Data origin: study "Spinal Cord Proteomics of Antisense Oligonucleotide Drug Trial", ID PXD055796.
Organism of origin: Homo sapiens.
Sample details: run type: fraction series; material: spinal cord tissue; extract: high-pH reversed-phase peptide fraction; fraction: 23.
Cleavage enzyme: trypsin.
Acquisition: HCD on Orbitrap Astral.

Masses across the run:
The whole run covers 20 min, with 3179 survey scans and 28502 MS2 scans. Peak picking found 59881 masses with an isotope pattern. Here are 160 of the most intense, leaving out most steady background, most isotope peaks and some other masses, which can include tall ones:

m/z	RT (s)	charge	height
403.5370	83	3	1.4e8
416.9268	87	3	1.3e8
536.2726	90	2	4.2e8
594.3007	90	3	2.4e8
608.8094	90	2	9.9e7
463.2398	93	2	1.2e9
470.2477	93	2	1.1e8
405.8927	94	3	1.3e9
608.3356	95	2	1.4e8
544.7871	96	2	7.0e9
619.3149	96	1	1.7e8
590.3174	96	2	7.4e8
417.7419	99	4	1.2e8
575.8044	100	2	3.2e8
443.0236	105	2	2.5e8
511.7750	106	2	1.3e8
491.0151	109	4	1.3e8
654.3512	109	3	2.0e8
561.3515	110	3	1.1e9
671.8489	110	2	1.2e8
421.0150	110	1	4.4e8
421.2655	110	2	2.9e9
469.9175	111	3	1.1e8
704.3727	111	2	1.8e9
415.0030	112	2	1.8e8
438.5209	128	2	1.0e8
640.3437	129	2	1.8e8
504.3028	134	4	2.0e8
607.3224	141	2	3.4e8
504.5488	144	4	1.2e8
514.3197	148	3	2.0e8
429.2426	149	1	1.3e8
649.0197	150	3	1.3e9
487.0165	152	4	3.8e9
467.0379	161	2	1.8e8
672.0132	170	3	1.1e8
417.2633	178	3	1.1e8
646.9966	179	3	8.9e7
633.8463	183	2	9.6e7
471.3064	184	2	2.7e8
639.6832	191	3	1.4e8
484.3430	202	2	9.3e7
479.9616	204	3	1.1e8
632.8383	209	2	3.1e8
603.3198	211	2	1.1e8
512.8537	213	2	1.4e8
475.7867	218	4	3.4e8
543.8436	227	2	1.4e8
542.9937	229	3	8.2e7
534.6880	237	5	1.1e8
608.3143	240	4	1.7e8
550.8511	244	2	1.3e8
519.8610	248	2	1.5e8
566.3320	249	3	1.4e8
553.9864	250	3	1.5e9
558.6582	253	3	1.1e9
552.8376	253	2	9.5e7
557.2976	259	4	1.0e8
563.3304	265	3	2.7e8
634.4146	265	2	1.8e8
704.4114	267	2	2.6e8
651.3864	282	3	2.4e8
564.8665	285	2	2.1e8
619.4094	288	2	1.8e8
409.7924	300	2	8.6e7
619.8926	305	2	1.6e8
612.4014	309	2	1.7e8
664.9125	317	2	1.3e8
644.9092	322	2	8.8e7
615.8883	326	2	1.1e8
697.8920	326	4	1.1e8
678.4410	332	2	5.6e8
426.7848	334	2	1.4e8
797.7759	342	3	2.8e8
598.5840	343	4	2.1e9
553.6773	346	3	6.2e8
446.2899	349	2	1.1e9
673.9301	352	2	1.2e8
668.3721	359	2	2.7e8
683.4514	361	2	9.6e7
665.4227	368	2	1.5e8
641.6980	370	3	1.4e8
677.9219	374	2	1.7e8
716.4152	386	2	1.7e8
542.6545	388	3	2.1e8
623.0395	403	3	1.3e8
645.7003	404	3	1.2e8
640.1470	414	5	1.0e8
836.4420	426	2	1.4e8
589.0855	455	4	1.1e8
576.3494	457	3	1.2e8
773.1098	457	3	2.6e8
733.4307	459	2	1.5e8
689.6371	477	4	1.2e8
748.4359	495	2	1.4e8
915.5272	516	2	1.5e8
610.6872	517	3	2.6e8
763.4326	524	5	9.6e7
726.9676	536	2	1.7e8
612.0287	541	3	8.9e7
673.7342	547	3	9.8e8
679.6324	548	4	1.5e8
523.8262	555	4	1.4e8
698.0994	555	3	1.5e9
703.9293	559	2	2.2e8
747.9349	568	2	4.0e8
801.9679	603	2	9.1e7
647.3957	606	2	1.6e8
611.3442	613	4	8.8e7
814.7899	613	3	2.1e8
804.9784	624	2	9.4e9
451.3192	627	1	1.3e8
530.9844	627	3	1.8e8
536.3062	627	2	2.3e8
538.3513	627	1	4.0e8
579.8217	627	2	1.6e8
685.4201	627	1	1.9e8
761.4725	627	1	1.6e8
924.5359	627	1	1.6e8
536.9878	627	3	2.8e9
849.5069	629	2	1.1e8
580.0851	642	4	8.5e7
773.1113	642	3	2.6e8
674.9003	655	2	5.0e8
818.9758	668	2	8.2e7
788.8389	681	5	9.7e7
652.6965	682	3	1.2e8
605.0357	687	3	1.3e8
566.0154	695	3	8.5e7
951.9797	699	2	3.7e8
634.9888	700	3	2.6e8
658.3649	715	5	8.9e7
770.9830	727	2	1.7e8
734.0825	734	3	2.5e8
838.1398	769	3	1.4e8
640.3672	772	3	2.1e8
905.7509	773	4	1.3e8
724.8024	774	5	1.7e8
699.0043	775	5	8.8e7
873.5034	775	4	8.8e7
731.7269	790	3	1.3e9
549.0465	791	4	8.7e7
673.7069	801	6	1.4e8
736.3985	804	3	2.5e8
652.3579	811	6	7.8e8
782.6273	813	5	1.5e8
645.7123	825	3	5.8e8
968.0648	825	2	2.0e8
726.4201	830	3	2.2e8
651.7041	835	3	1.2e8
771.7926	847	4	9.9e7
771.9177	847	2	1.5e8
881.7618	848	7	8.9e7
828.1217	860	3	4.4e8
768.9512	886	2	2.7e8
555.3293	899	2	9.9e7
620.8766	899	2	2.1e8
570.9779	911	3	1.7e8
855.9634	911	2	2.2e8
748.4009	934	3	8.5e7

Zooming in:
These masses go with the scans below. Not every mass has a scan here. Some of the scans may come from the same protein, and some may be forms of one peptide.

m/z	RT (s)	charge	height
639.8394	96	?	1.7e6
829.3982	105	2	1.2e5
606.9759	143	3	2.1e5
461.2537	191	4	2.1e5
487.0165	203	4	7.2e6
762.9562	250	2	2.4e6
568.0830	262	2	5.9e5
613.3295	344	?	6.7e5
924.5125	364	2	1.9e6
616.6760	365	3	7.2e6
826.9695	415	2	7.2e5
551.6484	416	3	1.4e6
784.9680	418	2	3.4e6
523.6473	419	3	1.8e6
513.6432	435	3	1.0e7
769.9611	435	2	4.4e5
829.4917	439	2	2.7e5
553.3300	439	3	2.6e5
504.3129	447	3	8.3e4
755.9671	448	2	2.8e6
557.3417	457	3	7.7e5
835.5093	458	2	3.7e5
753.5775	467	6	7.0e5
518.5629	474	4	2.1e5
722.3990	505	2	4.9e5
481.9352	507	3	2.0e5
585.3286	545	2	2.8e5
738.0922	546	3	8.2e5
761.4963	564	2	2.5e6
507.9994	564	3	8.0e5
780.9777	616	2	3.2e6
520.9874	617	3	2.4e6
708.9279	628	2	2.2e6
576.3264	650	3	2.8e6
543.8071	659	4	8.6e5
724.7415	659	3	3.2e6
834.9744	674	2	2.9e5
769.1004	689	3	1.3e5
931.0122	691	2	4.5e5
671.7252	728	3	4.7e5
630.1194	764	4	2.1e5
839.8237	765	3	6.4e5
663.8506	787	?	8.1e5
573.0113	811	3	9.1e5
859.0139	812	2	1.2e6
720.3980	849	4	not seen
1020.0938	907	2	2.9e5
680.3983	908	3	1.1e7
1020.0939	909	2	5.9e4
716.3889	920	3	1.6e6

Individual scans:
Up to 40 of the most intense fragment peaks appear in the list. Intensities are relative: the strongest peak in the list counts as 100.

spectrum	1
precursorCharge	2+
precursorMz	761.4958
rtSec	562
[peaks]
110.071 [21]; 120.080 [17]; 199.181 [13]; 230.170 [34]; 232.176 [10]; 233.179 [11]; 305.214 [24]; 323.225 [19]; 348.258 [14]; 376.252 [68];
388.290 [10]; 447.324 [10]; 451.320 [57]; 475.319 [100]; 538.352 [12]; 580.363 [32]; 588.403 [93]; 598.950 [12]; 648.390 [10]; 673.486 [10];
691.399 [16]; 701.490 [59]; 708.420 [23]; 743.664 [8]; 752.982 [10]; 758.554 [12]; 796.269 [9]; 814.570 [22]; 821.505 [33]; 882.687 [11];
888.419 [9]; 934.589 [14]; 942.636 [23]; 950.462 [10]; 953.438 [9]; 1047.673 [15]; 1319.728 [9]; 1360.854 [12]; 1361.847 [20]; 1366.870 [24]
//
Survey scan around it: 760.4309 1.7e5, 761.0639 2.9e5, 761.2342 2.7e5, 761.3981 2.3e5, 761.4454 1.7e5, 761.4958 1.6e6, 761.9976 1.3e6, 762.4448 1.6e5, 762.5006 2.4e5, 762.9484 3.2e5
Peak annotations: 451.320: y1 +K(+304.21), 580.363: y2 +E, 708.420: y3 +Q, 821.505: y4 +L, 934.589: y5 +L, 1047.673: y6 +L, 376.252: b1 +(+304.21)-A, 475.319: b2 +V, 588.403: b3 +L, 701.490: b4 +L, 814.570: b5 +L, 942.636: b6 +Q, 691.399: y3-17, 348.258: a1, 447.324: a2, 752.982: precursor-17^2+, 305.214: whole tag
Rank 1: (+304.21)-AVLLLQEK(+304.21)
Probability: 99%

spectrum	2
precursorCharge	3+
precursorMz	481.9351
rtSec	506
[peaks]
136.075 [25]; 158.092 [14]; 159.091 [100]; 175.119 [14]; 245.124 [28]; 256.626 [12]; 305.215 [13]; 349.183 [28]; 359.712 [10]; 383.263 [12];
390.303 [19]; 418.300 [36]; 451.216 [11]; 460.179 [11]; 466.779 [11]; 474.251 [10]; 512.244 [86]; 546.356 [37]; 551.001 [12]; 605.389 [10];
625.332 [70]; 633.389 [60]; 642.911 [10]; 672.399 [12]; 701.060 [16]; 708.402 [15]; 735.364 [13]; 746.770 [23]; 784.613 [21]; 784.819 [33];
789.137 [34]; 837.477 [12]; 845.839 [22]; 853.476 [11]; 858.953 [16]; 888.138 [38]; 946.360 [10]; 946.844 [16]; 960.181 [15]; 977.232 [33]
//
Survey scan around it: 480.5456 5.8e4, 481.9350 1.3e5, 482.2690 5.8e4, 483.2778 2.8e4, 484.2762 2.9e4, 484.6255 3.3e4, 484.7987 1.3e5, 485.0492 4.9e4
Peak annotations: 175.119: y1 +R, 349.183: y3 +SS, 512.244: y4 +Y, 256.626: y4^2+, 625.332: y5 +L, 418.300: b1 +(+304.21)-L, 546.356: b2 +Q, 633.389: b3 +S, 158.092: y1-17, 245.124: y2-17, 390.303: a1, 605.389: a3, 451.216: LYSS internal, 136.075: imm. Y, 159.091: imm. W, 305.215: whole tag
Rank 1: (+304.21)-LQSWLYSSR
Probability: 99%

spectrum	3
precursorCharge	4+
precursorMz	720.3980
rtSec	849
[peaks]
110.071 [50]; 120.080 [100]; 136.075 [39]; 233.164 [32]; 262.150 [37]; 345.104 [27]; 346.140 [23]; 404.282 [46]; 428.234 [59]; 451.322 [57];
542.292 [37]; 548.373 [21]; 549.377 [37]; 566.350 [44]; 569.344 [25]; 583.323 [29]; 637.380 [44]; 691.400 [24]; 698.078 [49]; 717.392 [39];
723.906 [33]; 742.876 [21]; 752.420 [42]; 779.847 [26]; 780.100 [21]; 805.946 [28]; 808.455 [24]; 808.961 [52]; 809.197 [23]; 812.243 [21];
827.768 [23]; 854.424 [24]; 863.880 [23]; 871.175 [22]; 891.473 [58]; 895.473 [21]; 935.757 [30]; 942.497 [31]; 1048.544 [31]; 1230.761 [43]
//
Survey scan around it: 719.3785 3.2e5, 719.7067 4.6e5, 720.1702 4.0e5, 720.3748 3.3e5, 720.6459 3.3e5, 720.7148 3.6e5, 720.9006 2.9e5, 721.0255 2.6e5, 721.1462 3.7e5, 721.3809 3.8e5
Peak annotations: 451.322: y1 +K(+304.21), 566.350: y2 +D, 637.380: y3 +A, 404.282: b1 +(+304.21)-V, 583.323: b8^2+, 723.906: b11^2+ +API, 752.420: b12^2+ +G, 808.961: b13^2+ +L, 110.071: imm. H, 120.080: imm. F, 136.075: imm. Y
Rank 1: (+304.21)-VPLADMPHAPIGLYFDTVADK(+304.21)
Probability: 90%

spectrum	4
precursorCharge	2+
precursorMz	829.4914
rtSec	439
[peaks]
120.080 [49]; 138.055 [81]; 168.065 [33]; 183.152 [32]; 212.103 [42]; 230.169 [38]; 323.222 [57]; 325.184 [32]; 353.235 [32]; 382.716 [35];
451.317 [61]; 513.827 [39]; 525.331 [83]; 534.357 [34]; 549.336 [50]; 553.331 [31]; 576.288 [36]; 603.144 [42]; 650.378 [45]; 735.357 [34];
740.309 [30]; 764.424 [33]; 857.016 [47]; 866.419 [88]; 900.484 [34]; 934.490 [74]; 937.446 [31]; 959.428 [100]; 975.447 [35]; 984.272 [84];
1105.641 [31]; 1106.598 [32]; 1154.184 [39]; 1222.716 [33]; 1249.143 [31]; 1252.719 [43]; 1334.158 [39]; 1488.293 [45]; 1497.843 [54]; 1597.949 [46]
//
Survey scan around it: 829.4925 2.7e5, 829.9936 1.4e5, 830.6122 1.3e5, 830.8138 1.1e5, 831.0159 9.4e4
Peak annotations: 451.317: y1 +K(+304.21), 1105.641: y8, 1252.719: y9 +F, 553.331: b2 +(+304.21)-TF, 650.378: b3 +P, 764.424: b4 +N, 1106.598: b8, 534.357: y2-18, 525.331: a2, 325.184: PNI internal, 120.080: imm. F
Rank 1: (+304.21)-TFPNIASATK(+304.21)
Probability: 99%

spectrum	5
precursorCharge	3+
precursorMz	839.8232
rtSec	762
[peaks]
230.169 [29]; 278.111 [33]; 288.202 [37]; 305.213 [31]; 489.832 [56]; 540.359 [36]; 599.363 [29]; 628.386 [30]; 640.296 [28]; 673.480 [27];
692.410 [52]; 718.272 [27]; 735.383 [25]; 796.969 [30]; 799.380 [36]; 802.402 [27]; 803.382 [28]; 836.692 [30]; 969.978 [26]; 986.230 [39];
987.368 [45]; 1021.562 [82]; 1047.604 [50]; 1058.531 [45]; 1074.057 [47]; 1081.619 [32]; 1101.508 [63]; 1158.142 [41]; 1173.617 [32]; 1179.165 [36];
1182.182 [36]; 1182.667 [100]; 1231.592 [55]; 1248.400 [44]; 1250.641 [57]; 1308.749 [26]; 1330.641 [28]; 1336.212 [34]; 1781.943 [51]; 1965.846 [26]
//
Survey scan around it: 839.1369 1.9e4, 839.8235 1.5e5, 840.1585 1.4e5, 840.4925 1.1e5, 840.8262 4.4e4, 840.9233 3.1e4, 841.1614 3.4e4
Peak annotations: 288.202: y2 +LR, 1021.562: y9, 489.832: b3^2+ +(+304.21)-K(+304.21)LQ, 692.410: b6^2+ +EFE, 305.213: whole tag
Rank 1: (+304.21)-K(+304.21)LQEFELPYVSVTSLR
Probability: 90%

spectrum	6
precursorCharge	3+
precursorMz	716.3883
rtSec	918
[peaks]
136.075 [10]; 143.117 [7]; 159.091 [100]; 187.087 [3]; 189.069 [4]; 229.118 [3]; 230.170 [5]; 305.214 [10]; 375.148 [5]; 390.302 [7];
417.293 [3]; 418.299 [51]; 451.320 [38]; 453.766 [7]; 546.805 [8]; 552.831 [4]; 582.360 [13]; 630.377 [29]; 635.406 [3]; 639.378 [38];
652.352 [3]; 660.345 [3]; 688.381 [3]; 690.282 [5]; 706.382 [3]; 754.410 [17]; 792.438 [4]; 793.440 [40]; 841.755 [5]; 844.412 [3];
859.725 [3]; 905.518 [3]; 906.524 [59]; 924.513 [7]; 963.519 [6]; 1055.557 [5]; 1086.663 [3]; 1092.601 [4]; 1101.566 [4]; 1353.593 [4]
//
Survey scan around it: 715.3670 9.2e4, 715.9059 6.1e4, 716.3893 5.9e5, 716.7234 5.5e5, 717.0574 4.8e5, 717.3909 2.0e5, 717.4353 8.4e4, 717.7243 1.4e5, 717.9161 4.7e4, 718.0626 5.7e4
Peak annotations: 451.320: y1 +K(+304.21), 582.360: y2 +M, 639.378: y3 +G, 754.410: y4 +D, 924.513: y6 +GL, 1055.557: y7 +M, 418.299: b1 +(+304.21)-I, 630.377: b3 +PD, 793.440: b4 +Y, 906.524: b5 +L, 1092.601: b6 +W, 390.302: a1, 189.069: MG internal, 229.118: LD internal, 375.148: WMG internal, 136.075: imm. Y, 159.091: imm. W, 305.214: whole tag
Rank 1: (+304.21)-IPDYLWMGLDGMK(+304.21)
Probability: 99%

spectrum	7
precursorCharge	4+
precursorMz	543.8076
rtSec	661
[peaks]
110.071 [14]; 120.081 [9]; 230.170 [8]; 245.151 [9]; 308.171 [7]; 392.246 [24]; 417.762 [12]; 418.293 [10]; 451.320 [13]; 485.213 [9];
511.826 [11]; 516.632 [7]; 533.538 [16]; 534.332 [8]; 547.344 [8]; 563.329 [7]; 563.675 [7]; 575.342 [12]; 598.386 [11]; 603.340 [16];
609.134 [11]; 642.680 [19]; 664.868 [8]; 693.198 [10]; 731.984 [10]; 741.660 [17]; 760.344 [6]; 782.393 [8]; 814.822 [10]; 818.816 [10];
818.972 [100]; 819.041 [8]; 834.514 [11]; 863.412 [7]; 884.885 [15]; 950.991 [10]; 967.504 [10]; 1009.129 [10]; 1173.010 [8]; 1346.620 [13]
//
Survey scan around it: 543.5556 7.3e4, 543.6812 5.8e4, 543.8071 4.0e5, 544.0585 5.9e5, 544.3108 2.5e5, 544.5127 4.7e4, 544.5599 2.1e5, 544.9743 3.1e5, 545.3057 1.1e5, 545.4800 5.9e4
Peak annotations: 451.320: y1 +K(+304.21), 598.386: y2 +F, 834.514: y4 +HV, 417.762: y4^2+, 664.868: y8^2+, 392.246: b1 +(+304.21)-S, 603.340: b3 +PN, 575.342: a3, 485.213: EAFH internal, 110.071: imm. H, 120.081: imm. F
Rank 1: (+304.21)-SPNIQFEAFHVFK(+304.21)
Probability: 99%

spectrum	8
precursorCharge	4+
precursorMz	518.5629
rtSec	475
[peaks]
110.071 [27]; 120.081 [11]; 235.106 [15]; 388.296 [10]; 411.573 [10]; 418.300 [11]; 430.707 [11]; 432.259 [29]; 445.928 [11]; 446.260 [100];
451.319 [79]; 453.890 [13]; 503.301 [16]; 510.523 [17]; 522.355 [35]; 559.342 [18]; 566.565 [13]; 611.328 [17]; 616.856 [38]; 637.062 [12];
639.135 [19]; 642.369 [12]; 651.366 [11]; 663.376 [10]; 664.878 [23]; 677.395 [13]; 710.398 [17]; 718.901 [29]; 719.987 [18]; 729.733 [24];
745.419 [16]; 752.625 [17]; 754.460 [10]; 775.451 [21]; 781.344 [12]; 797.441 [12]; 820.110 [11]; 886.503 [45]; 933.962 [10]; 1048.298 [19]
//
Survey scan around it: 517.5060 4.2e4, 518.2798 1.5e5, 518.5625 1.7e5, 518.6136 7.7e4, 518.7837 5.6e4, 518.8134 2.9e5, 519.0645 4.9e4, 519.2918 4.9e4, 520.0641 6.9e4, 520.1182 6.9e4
Peak annotations: 451.319: y1 +K(+304.21), 522.355: y2 +A, 446.260: b5^2+, 559.342: b7^2+ +II, 616.856: b8^2+ +D, 411.573: b8^3+, 718.901: b10^2+ +FG, 775.451: b11^2+ +L, 110.071: imm. H, 120.081: imm. F
Rank 1: (+304.21)-QHAIHIIDFGLAK(+304.21)
Probability: 99%

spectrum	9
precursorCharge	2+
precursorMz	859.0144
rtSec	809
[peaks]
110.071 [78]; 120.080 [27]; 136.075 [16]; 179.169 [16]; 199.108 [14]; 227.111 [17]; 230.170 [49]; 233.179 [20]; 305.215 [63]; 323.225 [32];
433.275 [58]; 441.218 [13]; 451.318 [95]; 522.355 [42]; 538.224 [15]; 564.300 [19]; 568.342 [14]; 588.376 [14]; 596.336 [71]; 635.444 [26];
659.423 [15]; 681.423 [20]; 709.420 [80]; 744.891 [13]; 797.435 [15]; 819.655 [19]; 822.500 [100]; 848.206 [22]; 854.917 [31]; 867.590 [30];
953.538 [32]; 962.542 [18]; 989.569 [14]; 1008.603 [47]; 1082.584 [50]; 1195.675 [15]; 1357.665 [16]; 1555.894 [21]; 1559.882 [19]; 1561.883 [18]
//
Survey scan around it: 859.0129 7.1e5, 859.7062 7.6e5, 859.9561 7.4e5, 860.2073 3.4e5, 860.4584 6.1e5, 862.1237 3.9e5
Peak annotations: 451.318: y1 +K(+304.21), 522.355: y2 +A, 635.444: y3 +L, 1008.603: y6 +LME, 433.275: b2 +(+304.21)-GA, 596.336: b3 +Y, 709.420: b4 +L, 822.500: b5 +L, 953.538: b6 +M, 1082.584: b7 +E, 1195.675: b8 +L, 568.342: a3, 681.423: a4, 136.075: imm. Y, 305.215: whole tag
Rank 1: (+304.21)-GAYLLMELAK(+304.21)
Probability: 99%

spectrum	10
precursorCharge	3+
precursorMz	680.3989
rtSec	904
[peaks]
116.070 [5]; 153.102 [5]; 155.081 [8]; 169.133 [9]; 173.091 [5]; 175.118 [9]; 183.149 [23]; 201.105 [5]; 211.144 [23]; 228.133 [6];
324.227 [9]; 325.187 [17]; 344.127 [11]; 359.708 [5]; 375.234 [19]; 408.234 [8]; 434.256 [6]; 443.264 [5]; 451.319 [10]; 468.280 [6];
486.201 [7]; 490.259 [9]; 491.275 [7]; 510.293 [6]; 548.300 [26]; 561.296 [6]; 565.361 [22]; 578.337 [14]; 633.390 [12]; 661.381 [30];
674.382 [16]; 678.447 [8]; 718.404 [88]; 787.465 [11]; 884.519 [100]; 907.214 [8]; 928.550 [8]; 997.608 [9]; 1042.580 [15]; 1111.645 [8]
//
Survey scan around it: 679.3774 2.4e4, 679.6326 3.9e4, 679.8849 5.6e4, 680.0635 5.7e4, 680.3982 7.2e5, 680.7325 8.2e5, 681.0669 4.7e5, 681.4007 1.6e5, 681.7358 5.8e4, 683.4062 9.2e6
Peak annotations: 175.118: y1 +R, 375.234: y3 +VT, 490.259: y4 +D, 561.296: y5 +A, 674.382: y6 +L, 787.465: y7 +L, 884.519: y8 +P, 997.608: y9 +I, 1111.645: y10 +N, 434.256: b1 +(+304.21)-E, 491.275: b2 +G, 548.300: b3 +G, 661.381: b4 +L, 718.404: b5 +G, 1042.580: b8 +PLN, 633.390: a4, 155.081: GP internal, 183.149: PL-28 internal, 211.144: PL internal, 228.133: LN internal, 324.227: IPL internal, 325.187: PLN internal, 510.293: PLLAD internal
Rank 1: (+304.21)-EGGLGPLNIPLLADVTR
Probability: 99%

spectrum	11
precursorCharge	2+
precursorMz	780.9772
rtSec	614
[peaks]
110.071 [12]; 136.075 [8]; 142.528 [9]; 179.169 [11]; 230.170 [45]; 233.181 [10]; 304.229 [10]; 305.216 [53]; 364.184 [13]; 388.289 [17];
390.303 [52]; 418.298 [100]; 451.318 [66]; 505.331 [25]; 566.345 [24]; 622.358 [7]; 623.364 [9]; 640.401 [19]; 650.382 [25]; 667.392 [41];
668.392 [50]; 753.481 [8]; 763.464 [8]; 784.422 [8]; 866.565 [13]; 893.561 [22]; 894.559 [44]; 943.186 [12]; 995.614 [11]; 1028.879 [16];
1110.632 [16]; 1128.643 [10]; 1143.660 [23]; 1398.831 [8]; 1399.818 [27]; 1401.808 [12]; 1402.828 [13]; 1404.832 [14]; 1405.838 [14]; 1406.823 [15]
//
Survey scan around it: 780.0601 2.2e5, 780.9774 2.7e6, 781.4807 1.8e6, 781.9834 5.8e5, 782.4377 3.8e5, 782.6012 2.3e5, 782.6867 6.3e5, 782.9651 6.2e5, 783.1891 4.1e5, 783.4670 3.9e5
Peak annotations: 451.318: y1 +K(+304.21), 566.345: y2 +D, 667.392: y3 +T, 893.561: y5 +LL, 1143.660: y7 +SY, 418.298: b1 +(+304.21)-I, 505.331: b2 +S, 668.392: b3 +Y, 894.559: b5 +LL, 995.614: b6 +T, 1110.632: b7 +D, 650.382: b3-18, 763.464: b4-18, 390.303: a1, 640.401: a3, 866.565: a5, 364.184: SYL internal, 136.075: imm. Y, 305.216: whole tag
Rank 1: (+304.21)-ISYLLTDK(+304.21)
Probability: 99%

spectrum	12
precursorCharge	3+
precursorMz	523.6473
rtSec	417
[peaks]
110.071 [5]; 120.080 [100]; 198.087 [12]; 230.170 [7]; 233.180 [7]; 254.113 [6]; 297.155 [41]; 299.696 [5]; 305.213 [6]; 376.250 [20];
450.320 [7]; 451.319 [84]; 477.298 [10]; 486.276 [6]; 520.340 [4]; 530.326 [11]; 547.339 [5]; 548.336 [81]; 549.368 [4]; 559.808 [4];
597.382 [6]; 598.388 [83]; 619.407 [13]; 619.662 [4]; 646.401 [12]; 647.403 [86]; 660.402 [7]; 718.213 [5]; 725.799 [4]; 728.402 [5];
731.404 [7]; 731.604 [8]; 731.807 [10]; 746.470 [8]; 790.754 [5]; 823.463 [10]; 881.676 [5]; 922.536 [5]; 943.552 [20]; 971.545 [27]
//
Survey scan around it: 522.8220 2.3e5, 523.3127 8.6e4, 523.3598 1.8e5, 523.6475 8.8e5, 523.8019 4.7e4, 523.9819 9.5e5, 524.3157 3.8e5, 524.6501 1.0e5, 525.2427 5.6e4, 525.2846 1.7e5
Peak annotations: 451.319: y1 +K(+304.21), 598.388: y2 +F, 299.696: y2^2+, 823.463: y5 +D(-18.01)GA, 922.536: y6 +V, 376.250: b1 +(+304.21)-A, 477.298: b2 +T, 548.336: b3 +A, 647.403: b4 +V, 746.470: b5 +V, 971.545: b8 +D(-18.01)GA, 530.326: b3-18, 520.340: a3, 619.407: a4, 943.552: a8, 254.113: VD(-18.01)G internal, 120.080: imm. F, 305.213: whole tag
Rank 1: (+304.21)-ATAVVD(-18.01)GAFK(+304.21)
Probability: 85%

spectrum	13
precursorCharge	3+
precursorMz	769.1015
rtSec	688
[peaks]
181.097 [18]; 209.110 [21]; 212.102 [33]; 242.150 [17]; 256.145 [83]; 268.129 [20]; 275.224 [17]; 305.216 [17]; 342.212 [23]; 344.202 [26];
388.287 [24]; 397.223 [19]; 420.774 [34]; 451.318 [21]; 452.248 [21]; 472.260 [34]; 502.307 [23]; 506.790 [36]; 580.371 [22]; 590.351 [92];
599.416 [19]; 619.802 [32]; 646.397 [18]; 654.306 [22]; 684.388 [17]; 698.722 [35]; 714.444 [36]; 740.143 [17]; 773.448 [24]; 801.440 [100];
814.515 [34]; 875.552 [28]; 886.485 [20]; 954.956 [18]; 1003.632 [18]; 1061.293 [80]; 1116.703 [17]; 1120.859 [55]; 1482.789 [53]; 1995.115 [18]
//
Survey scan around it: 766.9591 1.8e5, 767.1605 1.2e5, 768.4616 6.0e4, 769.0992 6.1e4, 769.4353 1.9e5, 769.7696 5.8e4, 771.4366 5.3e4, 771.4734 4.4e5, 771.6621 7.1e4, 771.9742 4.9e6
Peak annotations: none
Rank 1: not identified

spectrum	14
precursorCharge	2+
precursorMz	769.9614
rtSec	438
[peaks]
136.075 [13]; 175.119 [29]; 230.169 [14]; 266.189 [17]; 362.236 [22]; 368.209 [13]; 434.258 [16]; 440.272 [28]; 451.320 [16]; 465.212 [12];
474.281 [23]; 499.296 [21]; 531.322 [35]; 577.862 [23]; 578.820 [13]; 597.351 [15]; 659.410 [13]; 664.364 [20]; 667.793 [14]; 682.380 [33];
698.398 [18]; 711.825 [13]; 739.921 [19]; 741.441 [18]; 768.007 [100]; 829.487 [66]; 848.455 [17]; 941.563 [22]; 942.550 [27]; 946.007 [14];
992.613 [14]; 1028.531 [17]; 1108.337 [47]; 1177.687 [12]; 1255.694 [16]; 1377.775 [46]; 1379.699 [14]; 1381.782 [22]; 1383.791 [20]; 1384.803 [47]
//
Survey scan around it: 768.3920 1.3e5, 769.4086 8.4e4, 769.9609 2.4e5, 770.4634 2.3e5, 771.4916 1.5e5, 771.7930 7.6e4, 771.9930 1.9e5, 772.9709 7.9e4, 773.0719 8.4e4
Peak annotations: 175.119: y1 +R, 941.563: y8, 1177.687: y10 +HV, 362.236: b1 +(+304.21)-G, 499.296: b2 +H, 440.272: b6^2+, 992.613: b7 +L
Rank 1: (+304.21)-GHVPLALC(+57.02)VLR
Probability: 99%

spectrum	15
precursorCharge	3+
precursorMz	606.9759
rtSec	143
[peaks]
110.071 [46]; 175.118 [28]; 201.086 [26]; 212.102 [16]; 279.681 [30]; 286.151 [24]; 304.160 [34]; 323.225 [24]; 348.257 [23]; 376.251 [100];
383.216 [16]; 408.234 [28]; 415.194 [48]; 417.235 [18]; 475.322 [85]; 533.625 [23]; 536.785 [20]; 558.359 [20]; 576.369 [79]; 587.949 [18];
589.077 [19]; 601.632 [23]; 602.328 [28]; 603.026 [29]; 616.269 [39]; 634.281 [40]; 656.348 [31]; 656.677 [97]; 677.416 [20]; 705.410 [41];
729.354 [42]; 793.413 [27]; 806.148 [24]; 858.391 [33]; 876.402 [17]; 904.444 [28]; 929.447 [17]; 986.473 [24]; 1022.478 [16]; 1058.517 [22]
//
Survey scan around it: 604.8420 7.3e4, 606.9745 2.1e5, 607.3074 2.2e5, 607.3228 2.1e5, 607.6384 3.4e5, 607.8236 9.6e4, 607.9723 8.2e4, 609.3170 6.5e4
Peak annotations: none
Rank 1: no peptide assigned

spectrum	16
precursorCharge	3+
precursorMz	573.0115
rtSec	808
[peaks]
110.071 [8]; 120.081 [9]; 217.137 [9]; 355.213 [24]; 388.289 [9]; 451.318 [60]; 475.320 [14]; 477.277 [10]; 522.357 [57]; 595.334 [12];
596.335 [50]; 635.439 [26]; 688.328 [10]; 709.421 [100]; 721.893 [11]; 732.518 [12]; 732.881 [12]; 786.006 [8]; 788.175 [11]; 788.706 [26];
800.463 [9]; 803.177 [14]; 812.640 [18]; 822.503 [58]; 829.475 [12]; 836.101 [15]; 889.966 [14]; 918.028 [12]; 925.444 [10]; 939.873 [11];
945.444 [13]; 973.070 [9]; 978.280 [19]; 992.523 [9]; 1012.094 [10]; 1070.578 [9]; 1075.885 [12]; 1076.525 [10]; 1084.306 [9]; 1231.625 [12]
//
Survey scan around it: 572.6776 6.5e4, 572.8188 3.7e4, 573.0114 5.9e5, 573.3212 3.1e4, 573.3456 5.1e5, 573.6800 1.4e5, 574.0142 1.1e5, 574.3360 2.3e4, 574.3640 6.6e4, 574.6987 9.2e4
Same neutral mass as scan 9, at another charge and at about the same time. The peaks in common include that scan's b3, b4, b5, y1, y2 and y3.
Peak annotations: 451.318: y1 +K(+304.21), 522.357: y2 +A, 635.439: y3 +L, 596.335: b3 +(+304.21)-GAY, 709.421: b4 +L, 822.503: b5 +L
Rank 1: (+304.21)-GAYLLMELAK(+304.21)
Probability: 99%

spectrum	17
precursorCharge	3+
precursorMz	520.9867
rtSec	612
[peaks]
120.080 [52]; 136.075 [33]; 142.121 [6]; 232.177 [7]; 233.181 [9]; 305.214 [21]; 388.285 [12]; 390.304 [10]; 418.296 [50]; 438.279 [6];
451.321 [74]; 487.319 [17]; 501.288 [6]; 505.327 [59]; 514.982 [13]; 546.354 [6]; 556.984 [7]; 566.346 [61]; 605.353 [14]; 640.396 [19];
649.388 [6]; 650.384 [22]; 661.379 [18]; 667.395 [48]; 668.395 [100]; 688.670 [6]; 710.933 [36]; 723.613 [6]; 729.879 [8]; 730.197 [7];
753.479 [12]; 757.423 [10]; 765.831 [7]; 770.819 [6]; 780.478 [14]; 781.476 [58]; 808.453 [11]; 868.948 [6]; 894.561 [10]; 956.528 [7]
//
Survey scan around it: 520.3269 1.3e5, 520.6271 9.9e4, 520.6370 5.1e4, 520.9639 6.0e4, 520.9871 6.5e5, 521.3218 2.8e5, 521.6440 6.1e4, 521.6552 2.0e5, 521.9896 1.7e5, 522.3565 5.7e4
Same neutral mass as scan 11, at another charge and at about the same time. The peaks in common include scan 11's b1, b2, b3, b5, y1, y2 and y3.
Peak annotations: 451.321: y1 +K(+304.21), 566.346: y2 +D, 667.395: y3 +T, 780.478: y4 +L, 418.296: b1 +(+304.21)-I, 505.327: b2 +S, 668.395: b3 +Y, 781.476: b4 +L, 894.561: b5 +L, 649.388: y3-18, 438.279: y5-18^2+, 487.319: b2-18, 650.384: b3-18, 390.304: a1, 640.396: a3, 753.479: a4, 514.982: precursor-18^3+, 136.075: imm. Y, 305.214: whole tag
Rank 1: (+304.21)-ISYLLTDK(+304.21)
Probability: 99%

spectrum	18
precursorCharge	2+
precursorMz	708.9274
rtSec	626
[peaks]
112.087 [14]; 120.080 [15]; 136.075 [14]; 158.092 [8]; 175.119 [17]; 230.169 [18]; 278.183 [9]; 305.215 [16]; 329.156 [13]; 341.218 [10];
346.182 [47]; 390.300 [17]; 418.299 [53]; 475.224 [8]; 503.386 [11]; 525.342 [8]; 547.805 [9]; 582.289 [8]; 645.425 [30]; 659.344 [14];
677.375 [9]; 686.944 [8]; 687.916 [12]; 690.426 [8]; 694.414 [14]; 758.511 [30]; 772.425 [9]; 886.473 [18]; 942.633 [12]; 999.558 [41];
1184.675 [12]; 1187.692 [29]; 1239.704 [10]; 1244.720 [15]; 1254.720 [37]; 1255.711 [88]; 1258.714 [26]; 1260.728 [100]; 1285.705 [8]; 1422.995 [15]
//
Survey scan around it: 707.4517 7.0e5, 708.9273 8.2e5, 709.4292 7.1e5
Peak annotations: 175.119: y1 +R, 346.182: y3 +NG, 475.224: y4 +E, 659.344: y6 +LA, 772.425: y7 +L, 886.473: y8 +N, 999.558: y9 +I, 418.299: b1 +(+304.21)-L, 645.425: b3 +IN, 758.511: b4 +L, 942.633: b6 +LA, 158.092: y1-17, 329.156: y3-17, 390.300: a1, 503.386: a2, 341.218: INL internal, 112.087: imm. R-17, 305.215: whole tag
Rank 1: (+304.21)-LINLLAENGR
Probability: 99%

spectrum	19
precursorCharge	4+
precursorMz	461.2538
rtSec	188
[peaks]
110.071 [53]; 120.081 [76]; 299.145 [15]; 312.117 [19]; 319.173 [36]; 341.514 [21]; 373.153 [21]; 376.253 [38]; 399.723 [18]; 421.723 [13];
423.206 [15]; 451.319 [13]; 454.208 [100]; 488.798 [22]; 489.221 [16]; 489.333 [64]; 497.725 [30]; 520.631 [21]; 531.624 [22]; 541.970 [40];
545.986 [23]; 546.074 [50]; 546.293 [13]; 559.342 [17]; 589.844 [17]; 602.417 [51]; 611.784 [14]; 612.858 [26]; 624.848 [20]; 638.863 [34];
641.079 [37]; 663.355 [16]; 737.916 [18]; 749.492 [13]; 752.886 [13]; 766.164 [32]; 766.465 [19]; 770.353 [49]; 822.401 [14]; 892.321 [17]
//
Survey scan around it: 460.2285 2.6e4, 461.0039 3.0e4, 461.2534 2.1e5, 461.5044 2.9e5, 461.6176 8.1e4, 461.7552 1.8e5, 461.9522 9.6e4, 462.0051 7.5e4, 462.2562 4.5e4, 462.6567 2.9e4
Peak annotations: 319.173: y3 +SGR, 770.353: y8, 454.208: y9^2+ +H, 497.725: y10^2+ +S, 376.253: b1 +(+304.21)-A, 489.333: b2 +L, 602.417: b3 +I, 749.492: b4 +F, 489.221: y10-17^2+, 611.784: y12-18^2+, 110.071: imm. H, 120.081: imm. F
Rank 1: (+304.21)-ALIFVSHGAGEHSGR
Probability: 99%

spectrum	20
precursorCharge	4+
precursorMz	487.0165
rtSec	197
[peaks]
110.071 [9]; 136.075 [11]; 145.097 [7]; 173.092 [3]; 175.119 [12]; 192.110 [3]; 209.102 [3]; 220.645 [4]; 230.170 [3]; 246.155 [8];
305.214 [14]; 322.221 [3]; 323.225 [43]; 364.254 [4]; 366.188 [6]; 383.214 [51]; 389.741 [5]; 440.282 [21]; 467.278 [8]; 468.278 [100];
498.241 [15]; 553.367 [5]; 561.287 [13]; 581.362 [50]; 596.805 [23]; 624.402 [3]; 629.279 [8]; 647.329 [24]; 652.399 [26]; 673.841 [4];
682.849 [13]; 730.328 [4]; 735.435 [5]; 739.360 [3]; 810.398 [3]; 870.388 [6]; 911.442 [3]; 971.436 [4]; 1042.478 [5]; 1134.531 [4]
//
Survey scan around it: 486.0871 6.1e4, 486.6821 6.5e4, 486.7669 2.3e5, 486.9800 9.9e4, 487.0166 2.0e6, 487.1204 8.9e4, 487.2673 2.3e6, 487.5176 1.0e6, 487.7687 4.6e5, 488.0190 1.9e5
Peak annotations: none
Rank 1: unknown

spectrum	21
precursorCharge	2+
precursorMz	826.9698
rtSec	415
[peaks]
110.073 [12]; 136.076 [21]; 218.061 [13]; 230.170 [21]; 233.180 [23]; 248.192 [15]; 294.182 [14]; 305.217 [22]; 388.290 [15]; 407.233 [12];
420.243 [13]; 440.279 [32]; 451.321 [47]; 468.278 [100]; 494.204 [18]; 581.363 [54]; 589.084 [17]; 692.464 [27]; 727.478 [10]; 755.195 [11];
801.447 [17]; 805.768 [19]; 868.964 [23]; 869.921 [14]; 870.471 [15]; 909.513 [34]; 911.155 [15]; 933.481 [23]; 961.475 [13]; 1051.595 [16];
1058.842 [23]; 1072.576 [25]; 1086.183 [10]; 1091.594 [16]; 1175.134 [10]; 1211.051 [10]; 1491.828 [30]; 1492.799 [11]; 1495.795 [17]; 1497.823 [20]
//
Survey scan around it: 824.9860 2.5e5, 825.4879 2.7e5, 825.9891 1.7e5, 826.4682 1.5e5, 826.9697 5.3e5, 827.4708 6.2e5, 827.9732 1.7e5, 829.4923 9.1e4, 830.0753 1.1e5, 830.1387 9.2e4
Peak annotations: 451.321: y1 +K(+304.21), 692.464: y3 +LQ, 909.513: y5 +GC(+57.02), 1072.576: y6 +Y, 468.278: b1 +(+304.21)-Y, 581.363: b2 +I, 801.447: b4 +YG, 961.475: b5 +C(+57.02), 440.279: a1, 933.481: a5, 218.061: GC(+57.02) internal, 494.204: IYGC(+57.02) internal, 136.076: imm. Y, 305.217: whole tag
Rank 1: (+304.21)-YIYGC(+57.02)LQK(+304.21)
Probability: 99%

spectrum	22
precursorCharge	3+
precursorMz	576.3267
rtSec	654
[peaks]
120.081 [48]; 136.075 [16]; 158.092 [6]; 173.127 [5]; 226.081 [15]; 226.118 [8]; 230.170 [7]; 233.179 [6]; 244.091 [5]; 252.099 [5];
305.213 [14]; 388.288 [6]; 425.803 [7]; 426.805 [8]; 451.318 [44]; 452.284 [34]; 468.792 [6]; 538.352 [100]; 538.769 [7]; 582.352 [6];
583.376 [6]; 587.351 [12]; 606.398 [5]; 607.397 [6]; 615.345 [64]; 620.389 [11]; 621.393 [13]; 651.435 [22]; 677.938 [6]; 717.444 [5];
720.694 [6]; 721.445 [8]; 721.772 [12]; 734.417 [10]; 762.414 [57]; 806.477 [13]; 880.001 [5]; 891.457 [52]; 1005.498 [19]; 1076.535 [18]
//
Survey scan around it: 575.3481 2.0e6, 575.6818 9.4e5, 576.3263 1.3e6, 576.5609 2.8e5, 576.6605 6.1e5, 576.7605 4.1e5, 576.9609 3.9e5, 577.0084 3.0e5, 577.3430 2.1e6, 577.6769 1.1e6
Peak annotations: 451.318: y1 +K(+304.21), 538.352: y2 +S, 651.435: y3 +L, 452.284: b1 +(+304.21)-F, 615.345: b2 +Y, 762.414: b3 +F, 891.457: b4 +E, 1005.498: b5 +N, 1076.535: b6 +A, 587.351: a2, 734.417: a3, 226.081: EN-18 internal, 244.091: EN internal, 120.081: imm. F, 136.075: imm. Y, 305.213: whole tag
Rank 1: (+304.21)-FYFENALSK(+304.21)
Probability: 99%

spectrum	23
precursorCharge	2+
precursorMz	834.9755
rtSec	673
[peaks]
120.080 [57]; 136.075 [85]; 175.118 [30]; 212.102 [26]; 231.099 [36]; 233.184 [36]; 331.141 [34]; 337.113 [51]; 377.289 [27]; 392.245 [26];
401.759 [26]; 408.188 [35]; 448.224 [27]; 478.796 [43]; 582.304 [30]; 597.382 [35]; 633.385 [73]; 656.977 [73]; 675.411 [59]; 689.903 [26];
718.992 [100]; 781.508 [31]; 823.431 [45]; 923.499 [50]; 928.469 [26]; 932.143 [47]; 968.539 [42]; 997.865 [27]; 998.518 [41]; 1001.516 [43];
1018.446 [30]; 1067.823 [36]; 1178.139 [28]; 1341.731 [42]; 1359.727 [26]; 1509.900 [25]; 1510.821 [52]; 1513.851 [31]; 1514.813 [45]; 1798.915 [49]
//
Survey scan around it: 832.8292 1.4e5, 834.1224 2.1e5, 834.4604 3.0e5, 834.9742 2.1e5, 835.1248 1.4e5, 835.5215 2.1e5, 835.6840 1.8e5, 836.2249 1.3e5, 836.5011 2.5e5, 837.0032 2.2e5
Peak annotations: 175.118: y1 +R, 582.304: y4 +LYM, 392.245: b1 +(+304.21)-S, 633.385: b4 +AAV, 136.075: imm. Y
Rank 1: (+304.21)-SAAVVNAIGLYMR
Probability: 90%

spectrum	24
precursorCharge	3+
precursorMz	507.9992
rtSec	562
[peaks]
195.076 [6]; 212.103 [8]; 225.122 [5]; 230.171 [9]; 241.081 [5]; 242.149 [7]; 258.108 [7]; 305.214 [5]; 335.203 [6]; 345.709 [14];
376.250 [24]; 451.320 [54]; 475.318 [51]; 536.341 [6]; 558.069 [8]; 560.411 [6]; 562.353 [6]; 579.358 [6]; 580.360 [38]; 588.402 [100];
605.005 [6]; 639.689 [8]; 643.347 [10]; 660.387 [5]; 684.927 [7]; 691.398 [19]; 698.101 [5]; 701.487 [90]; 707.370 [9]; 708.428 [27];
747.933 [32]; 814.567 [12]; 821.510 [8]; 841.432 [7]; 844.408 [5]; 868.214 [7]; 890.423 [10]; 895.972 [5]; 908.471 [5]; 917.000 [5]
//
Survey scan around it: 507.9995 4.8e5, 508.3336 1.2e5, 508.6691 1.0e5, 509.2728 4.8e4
The same neutral mass as scan 1, at another charge and at about the same time. The peaks in common include scan 1's b2, b3, b4, b5, y1, y2, y3 and y4.
Peak annotations: 451.320: y1 +K(+304.21), 580.360: y2 +E, 708.428: y3 +Q, 821.510: y4 +L, 376.250: b1 +(+304.21)-A, 475.318: b2 +V, 588.402: b3 +L, 701.487: b4 +L, 814.567: b5 +L, 562.353: y2-18, 691.398: y3-17, 345.709: y3-18^2+, 560.411: a3, 242.149: LQ internal, 258.108: QE internal, 305.214: whole tag
Rank 1: (+304.21)-AVLLLQEK(+304.21)
Probability: 99%

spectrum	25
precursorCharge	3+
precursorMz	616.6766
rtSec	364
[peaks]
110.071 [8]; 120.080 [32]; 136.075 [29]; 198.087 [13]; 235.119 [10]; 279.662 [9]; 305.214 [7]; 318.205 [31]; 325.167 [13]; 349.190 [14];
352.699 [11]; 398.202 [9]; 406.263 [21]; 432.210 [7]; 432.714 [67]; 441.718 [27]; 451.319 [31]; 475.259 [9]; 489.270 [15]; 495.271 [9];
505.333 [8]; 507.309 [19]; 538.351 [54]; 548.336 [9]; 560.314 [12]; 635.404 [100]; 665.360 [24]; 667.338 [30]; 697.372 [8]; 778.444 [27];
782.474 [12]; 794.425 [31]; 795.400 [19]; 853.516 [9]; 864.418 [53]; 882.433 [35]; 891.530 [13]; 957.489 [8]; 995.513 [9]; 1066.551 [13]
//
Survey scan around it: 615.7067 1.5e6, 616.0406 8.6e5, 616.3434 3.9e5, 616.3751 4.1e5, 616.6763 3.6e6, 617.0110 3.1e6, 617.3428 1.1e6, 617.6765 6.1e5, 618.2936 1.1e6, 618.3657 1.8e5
Peak annotations: 560.314: y5, 697.372: y6 +H, 349.190: y6^2+, 794.425: y7 +P, 957.489: y8 +Y, 505.333: b2 +(+304.21)-VT, 665.360: b3 +C(+57.02), 778.444: b4 +L, 891.530: b5 +L, 110.071: imm. H, 136.075: imm. Y, 305.214: whole tag
Rank 1: (+304.21)-VTC(+57.02)LLYPHQVSAR
Probability: 98%

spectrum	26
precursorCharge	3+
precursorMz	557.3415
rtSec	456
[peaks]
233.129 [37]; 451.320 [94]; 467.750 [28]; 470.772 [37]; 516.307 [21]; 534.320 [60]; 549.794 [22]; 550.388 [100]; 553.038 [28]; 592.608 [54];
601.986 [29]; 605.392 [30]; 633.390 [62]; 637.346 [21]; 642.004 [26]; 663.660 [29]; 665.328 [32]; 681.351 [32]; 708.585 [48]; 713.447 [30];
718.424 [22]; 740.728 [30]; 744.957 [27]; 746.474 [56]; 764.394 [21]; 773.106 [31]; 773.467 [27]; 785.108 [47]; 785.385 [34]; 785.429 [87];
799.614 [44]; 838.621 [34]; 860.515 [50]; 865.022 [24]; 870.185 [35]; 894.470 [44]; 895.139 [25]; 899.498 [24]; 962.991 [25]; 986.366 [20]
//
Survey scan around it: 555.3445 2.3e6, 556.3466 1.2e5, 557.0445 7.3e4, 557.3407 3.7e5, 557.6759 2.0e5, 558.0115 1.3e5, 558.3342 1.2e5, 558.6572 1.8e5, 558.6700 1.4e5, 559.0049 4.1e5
Peak annotations: 451.320: y1 +K(+304.21), 550.388: y2 +V, 713.447: y3 +Y, 534.320: b3 +(+304.21)-AAS, 633.390: b4 +V, 746.474: b5 +L, 860.515: b6 +N, 516.307: b3-18, 605.392: a4
Rank 1: (+304.21)-AASVLNPYVK(+304.21)
Probability: 99%

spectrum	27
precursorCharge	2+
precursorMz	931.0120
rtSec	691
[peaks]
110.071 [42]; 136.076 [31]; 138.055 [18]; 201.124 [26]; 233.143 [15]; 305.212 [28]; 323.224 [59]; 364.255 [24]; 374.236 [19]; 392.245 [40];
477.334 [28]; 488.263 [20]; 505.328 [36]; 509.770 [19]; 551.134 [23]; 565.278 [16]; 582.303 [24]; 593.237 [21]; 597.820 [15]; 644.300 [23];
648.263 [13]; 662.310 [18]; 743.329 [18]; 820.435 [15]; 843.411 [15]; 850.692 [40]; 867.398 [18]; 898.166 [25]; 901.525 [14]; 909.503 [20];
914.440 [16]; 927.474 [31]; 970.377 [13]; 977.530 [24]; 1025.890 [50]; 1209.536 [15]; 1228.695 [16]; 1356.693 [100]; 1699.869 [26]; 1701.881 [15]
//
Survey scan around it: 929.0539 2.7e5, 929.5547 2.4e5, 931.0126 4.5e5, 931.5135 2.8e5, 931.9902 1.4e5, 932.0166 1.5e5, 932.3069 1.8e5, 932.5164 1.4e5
Peak annotations: 582.303: y4, 1356.693: y12, 392.245: b1 +(+304.21)-S, 505.328: b2 +L, 565.278: y4-17, 364.255: a1, 477.334: a2, 136.076: imm. Y, 305.212: whole tag
Rank 1: (+304.21)-SLPSGGYTVIPFYR
Probability: 60%

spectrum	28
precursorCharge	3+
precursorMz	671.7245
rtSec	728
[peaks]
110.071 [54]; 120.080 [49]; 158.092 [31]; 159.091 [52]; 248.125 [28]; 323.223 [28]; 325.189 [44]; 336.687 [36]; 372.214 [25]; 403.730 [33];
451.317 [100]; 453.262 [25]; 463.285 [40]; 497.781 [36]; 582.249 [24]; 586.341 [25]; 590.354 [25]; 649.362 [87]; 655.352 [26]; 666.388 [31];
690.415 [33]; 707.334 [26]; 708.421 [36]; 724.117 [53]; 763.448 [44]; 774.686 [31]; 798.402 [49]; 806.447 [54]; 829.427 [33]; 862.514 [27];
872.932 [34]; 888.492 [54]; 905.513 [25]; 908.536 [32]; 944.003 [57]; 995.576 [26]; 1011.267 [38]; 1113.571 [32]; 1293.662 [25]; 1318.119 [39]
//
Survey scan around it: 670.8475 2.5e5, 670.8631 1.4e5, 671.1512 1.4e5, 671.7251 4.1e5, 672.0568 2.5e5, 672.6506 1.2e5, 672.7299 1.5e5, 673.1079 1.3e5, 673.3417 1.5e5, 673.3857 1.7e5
Peak annotations: 451.317: y1 +K(+304.21), 708.421: y3 +EQ, 908.536: y5 +SI, 995.576: y6 +S, 463.285: b2 +(+304.21)-SA, 649.362: b3 +W, 690.415: y3-18, 159.091: imm. W
Rank 1: (+304.21)-SAWRVISSIEQK(+304.21) picked at isotope +1
Probability: 90%

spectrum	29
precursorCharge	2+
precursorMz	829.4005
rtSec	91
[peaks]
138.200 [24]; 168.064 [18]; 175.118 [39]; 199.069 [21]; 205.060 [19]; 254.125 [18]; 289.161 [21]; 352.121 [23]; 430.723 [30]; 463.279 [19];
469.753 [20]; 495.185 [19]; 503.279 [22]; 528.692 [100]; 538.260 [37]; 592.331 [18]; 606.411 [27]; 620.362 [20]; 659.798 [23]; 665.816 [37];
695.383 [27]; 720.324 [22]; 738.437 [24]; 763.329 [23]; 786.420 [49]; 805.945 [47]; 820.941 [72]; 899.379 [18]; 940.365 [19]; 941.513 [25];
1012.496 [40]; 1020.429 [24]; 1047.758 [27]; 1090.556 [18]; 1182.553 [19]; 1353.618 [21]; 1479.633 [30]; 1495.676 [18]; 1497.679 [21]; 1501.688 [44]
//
Peak annotations: 175.118: y1 +R, 289.161: y3 +GG, 720.324: y7, 620.362: b3 +(+304.21)-ESV, 1020.429: y11-18, 503.279: b2-18
Rank 1: (+304.21)-ESVGSSSTSNEGGR
Probability: 90%

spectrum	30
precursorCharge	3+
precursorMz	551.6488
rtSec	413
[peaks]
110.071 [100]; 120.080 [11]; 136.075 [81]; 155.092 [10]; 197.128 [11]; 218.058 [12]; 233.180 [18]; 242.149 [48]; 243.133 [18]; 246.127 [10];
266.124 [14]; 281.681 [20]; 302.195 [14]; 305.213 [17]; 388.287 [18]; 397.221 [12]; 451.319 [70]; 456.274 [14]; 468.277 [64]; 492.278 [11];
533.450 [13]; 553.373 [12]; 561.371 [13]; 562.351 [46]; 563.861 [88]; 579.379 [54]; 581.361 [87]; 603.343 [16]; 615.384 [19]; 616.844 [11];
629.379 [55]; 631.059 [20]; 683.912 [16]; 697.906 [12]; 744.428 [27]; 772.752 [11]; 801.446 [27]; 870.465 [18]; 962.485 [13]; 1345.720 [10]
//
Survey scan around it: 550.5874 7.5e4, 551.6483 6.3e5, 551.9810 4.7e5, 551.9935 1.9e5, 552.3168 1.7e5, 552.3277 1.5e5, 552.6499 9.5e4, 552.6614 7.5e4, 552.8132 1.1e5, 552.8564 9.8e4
The same neutral mass as scan 21, in a different charge state and at about the same time. Recurring here: scan 21's b1, b2, b4 and y1.
Peak annotations: 451.319: y1 +K(+304.21), 579.379: y2 +Q, 468.277: b1 +(+304.21)-Y, 581.361: b2 +I, 744.428: b3 +Y, 801.446: b4 +G, 561.371: y2-18, 562.351: y2-17, 281.681: y2-17^2+, 218.058: GC(+57.02) internal, 242.149: LQ internal, 136.075: imm. Y, 305.213: whole tag
Rank 1: (+304.21)-YIYGC(+57.02)LQK(+304.21)
Probability: 99%

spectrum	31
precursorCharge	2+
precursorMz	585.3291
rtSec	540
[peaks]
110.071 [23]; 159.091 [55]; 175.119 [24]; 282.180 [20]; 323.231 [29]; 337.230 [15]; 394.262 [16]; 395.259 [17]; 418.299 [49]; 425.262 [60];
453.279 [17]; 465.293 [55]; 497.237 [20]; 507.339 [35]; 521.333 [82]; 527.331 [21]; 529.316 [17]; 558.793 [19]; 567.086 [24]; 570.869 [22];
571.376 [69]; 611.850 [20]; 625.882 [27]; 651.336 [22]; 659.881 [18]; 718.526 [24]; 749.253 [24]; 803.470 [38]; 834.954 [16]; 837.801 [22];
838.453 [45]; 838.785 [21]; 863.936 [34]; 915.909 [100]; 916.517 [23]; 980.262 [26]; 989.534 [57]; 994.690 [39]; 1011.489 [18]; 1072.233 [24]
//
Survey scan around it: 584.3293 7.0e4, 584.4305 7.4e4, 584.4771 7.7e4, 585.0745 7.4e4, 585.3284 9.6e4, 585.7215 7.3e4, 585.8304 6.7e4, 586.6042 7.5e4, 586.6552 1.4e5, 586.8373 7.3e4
Peak annotations: none
Rank 1: no peptide assigned

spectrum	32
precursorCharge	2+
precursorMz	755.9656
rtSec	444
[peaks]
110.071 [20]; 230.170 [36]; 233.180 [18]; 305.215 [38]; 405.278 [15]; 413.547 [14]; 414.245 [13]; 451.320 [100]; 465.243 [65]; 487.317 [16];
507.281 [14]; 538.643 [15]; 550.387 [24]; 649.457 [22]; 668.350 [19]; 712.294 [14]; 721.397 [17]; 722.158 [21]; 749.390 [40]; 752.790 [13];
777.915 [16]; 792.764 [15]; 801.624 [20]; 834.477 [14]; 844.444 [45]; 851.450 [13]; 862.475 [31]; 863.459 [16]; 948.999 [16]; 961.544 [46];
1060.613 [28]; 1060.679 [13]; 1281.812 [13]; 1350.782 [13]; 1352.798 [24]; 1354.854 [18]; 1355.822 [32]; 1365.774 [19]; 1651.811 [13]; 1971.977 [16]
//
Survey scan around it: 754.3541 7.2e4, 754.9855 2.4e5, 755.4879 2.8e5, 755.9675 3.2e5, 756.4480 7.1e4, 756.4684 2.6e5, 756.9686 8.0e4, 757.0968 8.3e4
Peak annotations: 451.320: y1 +K(+304.21), 550.387: y2 +V, 649.457: y3 +V, 465.243: b1 +(+304.21)-C(+57.02), 749.390: b4 +LGN, 862.475: b5 +I, 961.544: b6 +V, 1060.613: b7 +V, 721.397: a4, 834.477: a5, 305.215: whole tag
Rank 1: (+304.21)-C(+57.02)LGNIVVK(+304.21)
Probability: 99%

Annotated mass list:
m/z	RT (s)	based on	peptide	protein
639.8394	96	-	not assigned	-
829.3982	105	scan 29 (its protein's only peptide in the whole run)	(+304.21)-ESVGSSSTSNEGGR	OTUD7B (rests on one peptide)
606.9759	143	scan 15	not assigned	-
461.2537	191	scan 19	(+304.21)-ALIFVSHGAGEHSGR	MGLL
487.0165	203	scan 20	not assigned	-
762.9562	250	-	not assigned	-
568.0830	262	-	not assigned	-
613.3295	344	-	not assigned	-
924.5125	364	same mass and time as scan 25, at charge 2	(+304.21)-VTC(+57.02)LLYPHQVSAR	WDR7
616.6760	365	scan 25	(+304.21)-VTC(+57.02)LLYPHQVSAR	WDR7
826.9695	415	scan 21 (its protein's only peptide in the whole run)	(+304.21)-YIYGC(+57.02)LQK(+304.21)	RASA1 (rests on one peptide)
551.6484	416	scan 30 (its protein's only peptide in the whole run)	(+304.21)-YIYGC(+57.02)LQK(+304.21)	RASA1 (rests on one peptide)
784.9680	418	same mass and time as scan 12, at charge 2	(+304.21)-ATAVVD(-18.01)GAFK(+304.21)	PRDX2
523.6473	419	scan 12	(+304.21)-ATAVVD(-18.01)GAFK(+304.21)	PRDX2
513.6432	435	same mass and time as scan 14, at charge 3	(+304.21)-GHVPLALC(+57.02)VLR	ACSS3
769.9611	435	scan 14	(+304.21)-GHVPLALC(+57.02)VLR	ACSS3
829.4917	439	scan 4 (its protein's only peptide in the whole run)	(+304.21)-TFPNIASATK(+304.21)	HMOX1 (rests on one peptide)
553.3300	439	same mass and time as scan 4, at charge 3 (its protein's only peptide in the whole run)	(+304.21)-TFPNIASATK(+304.21)	HMOX1 (rests on one peptide)
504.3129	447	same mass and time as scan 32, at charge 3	(+304.21)-C(+57.02)LGNIVVK(+304.21)	ACSS3
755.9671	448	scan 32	(+304.21)-C(+57.02)LGNIVVK(+304.21)	ACSS3
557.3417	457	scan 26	(+304.21)-AASVLNPYVK(+304.21)	ATP5PO
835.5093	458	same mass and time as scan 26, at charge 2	(+304.21)-AASVLNPYVK(+304.21)	ATP5PO
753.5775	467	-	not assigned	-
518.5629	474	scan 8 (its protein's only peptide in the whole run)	(+304.21)-QHAIHIIDFGLAK(+304.21)	CSNK1G2 (rests on one peptide)
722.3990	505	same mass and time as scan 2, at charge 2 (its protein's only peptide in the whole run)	(+304.21)-LQSWLYSSR	NDUFA10 (rests on one peptide)
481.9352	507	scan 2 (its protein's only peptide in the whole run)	(+304.21)-LQSWLYSSR	NDUFA10 (rests on one peptide)
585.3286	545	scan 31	not assigned	-
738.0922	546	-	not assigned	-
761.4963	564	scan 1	(+304.21)-AVLLLQEK(+304.21)	LSS
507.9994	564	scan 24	(+304.21)-AVLLLQEK(+304.21)	LSS
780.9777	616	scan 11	(+304.21)-ISYLLTDK(+304.21)	ATP9A
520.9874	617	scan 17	(+304.21)-ISYLLTDK(+304.21)	ATP9A
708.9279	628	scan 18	(+304.21)-LINLLAENGR	ATP5PO
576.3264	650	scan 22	(+304.21)-FYFENALSK(+304.21)	CAMK2D
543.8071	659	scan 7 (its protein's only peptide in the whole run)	(+304.21)-SPNIQFEAFHVFK(+304.21)	CAB39L (rests on one peptide)
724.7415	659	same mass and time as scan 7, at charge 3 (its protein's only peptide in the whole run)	(+304.21)-SPNIQFEAFHVFK(+304.21)	CAB39L (rests on one peptide)
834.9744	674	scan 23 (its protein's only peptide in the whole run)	(+304.21)-SAAVVNAIGLYMR	ARHGEF1 (rests on one peptide)
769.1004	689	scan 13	not assigned	-
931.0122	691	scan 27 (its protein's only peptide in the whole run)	(+304.21)-SLPSGGYTVIPFYR (uncertain)	NOMO1 (or a close relative), if the peptide is right (rests on one peptide)
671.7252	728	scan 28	(+304.21)-SAWRVISSIEQK(+304.21) picked at isotope +1	YWHAQ
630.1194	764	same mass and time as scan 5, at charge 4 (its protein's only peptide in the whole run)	(+304.21)-K(+304.21)LQEFELPYVSVTSLR	SNX17 (rests on one peptide)
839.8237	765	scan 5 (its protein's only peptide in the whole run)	(+304.21)-K(+304.21)LQEFELPYVSVTSLR	SNX17 (rests on one peptide)
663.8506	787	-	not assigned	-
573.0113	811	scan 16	(+304.21)-GAYLLMELAK(+304.21)	MGLL
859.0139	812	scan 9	(+304.21)-GAYLLMELAK(+304.21)	MGLL
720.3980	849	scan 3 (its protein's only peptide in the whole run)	(+304.21)-VPLADMPHAPIGLYFDTVADK(+304.21)	DUSP14 (rests on one peptide)
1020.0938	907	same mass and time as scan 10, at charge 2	(+304.21)-EGGLGPLNIPLLADVTR	PRDX2
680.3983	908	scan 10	(+304.21)-EGGLGPLNIPLLADVTR	PRDX2
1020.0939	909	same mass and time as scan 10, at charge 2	(+304.21)-EGGLGPLNIPLLADVTR	PRDX2
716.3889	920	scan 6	(+304.21)-IPDYLWMGLDGMK(+304.21)	LSS

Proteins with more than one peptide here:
- Scans 1, 6 and 24: 2 peptides of Lanosterol synthase (LSS, P48449). These scans cover residues 365-377 and 463-470 of its 732 residues.
- Scans 9, 16 and 19: 2 peptides of Monoglyceride lipase (MGLL, Q99685). These scans cover residues 43-57 and 246-255 of its 303 residues.
- Scans 10 and 12: 2 peptides of Peroxiredoxin-2 (PRDX2, P32119). These scans cover residues 17-26 and 93-109 of its 198 residues.
- Scans 14 and 32: 2 peptides of Acyl-CoA synthetase short-chain family member 3, mitochondrial (ACSS3, Q9H6R3). These scans cover residues 498-505 and 595-605 of its 686 residues.
- Scans 18 and 26: 2 peptides of ATP synthase peripheral stalk subunit OSCP, mitochondrial (ATP5PO, P48047). These scans cover residues 75-84 and 108-117 of its 213 residues.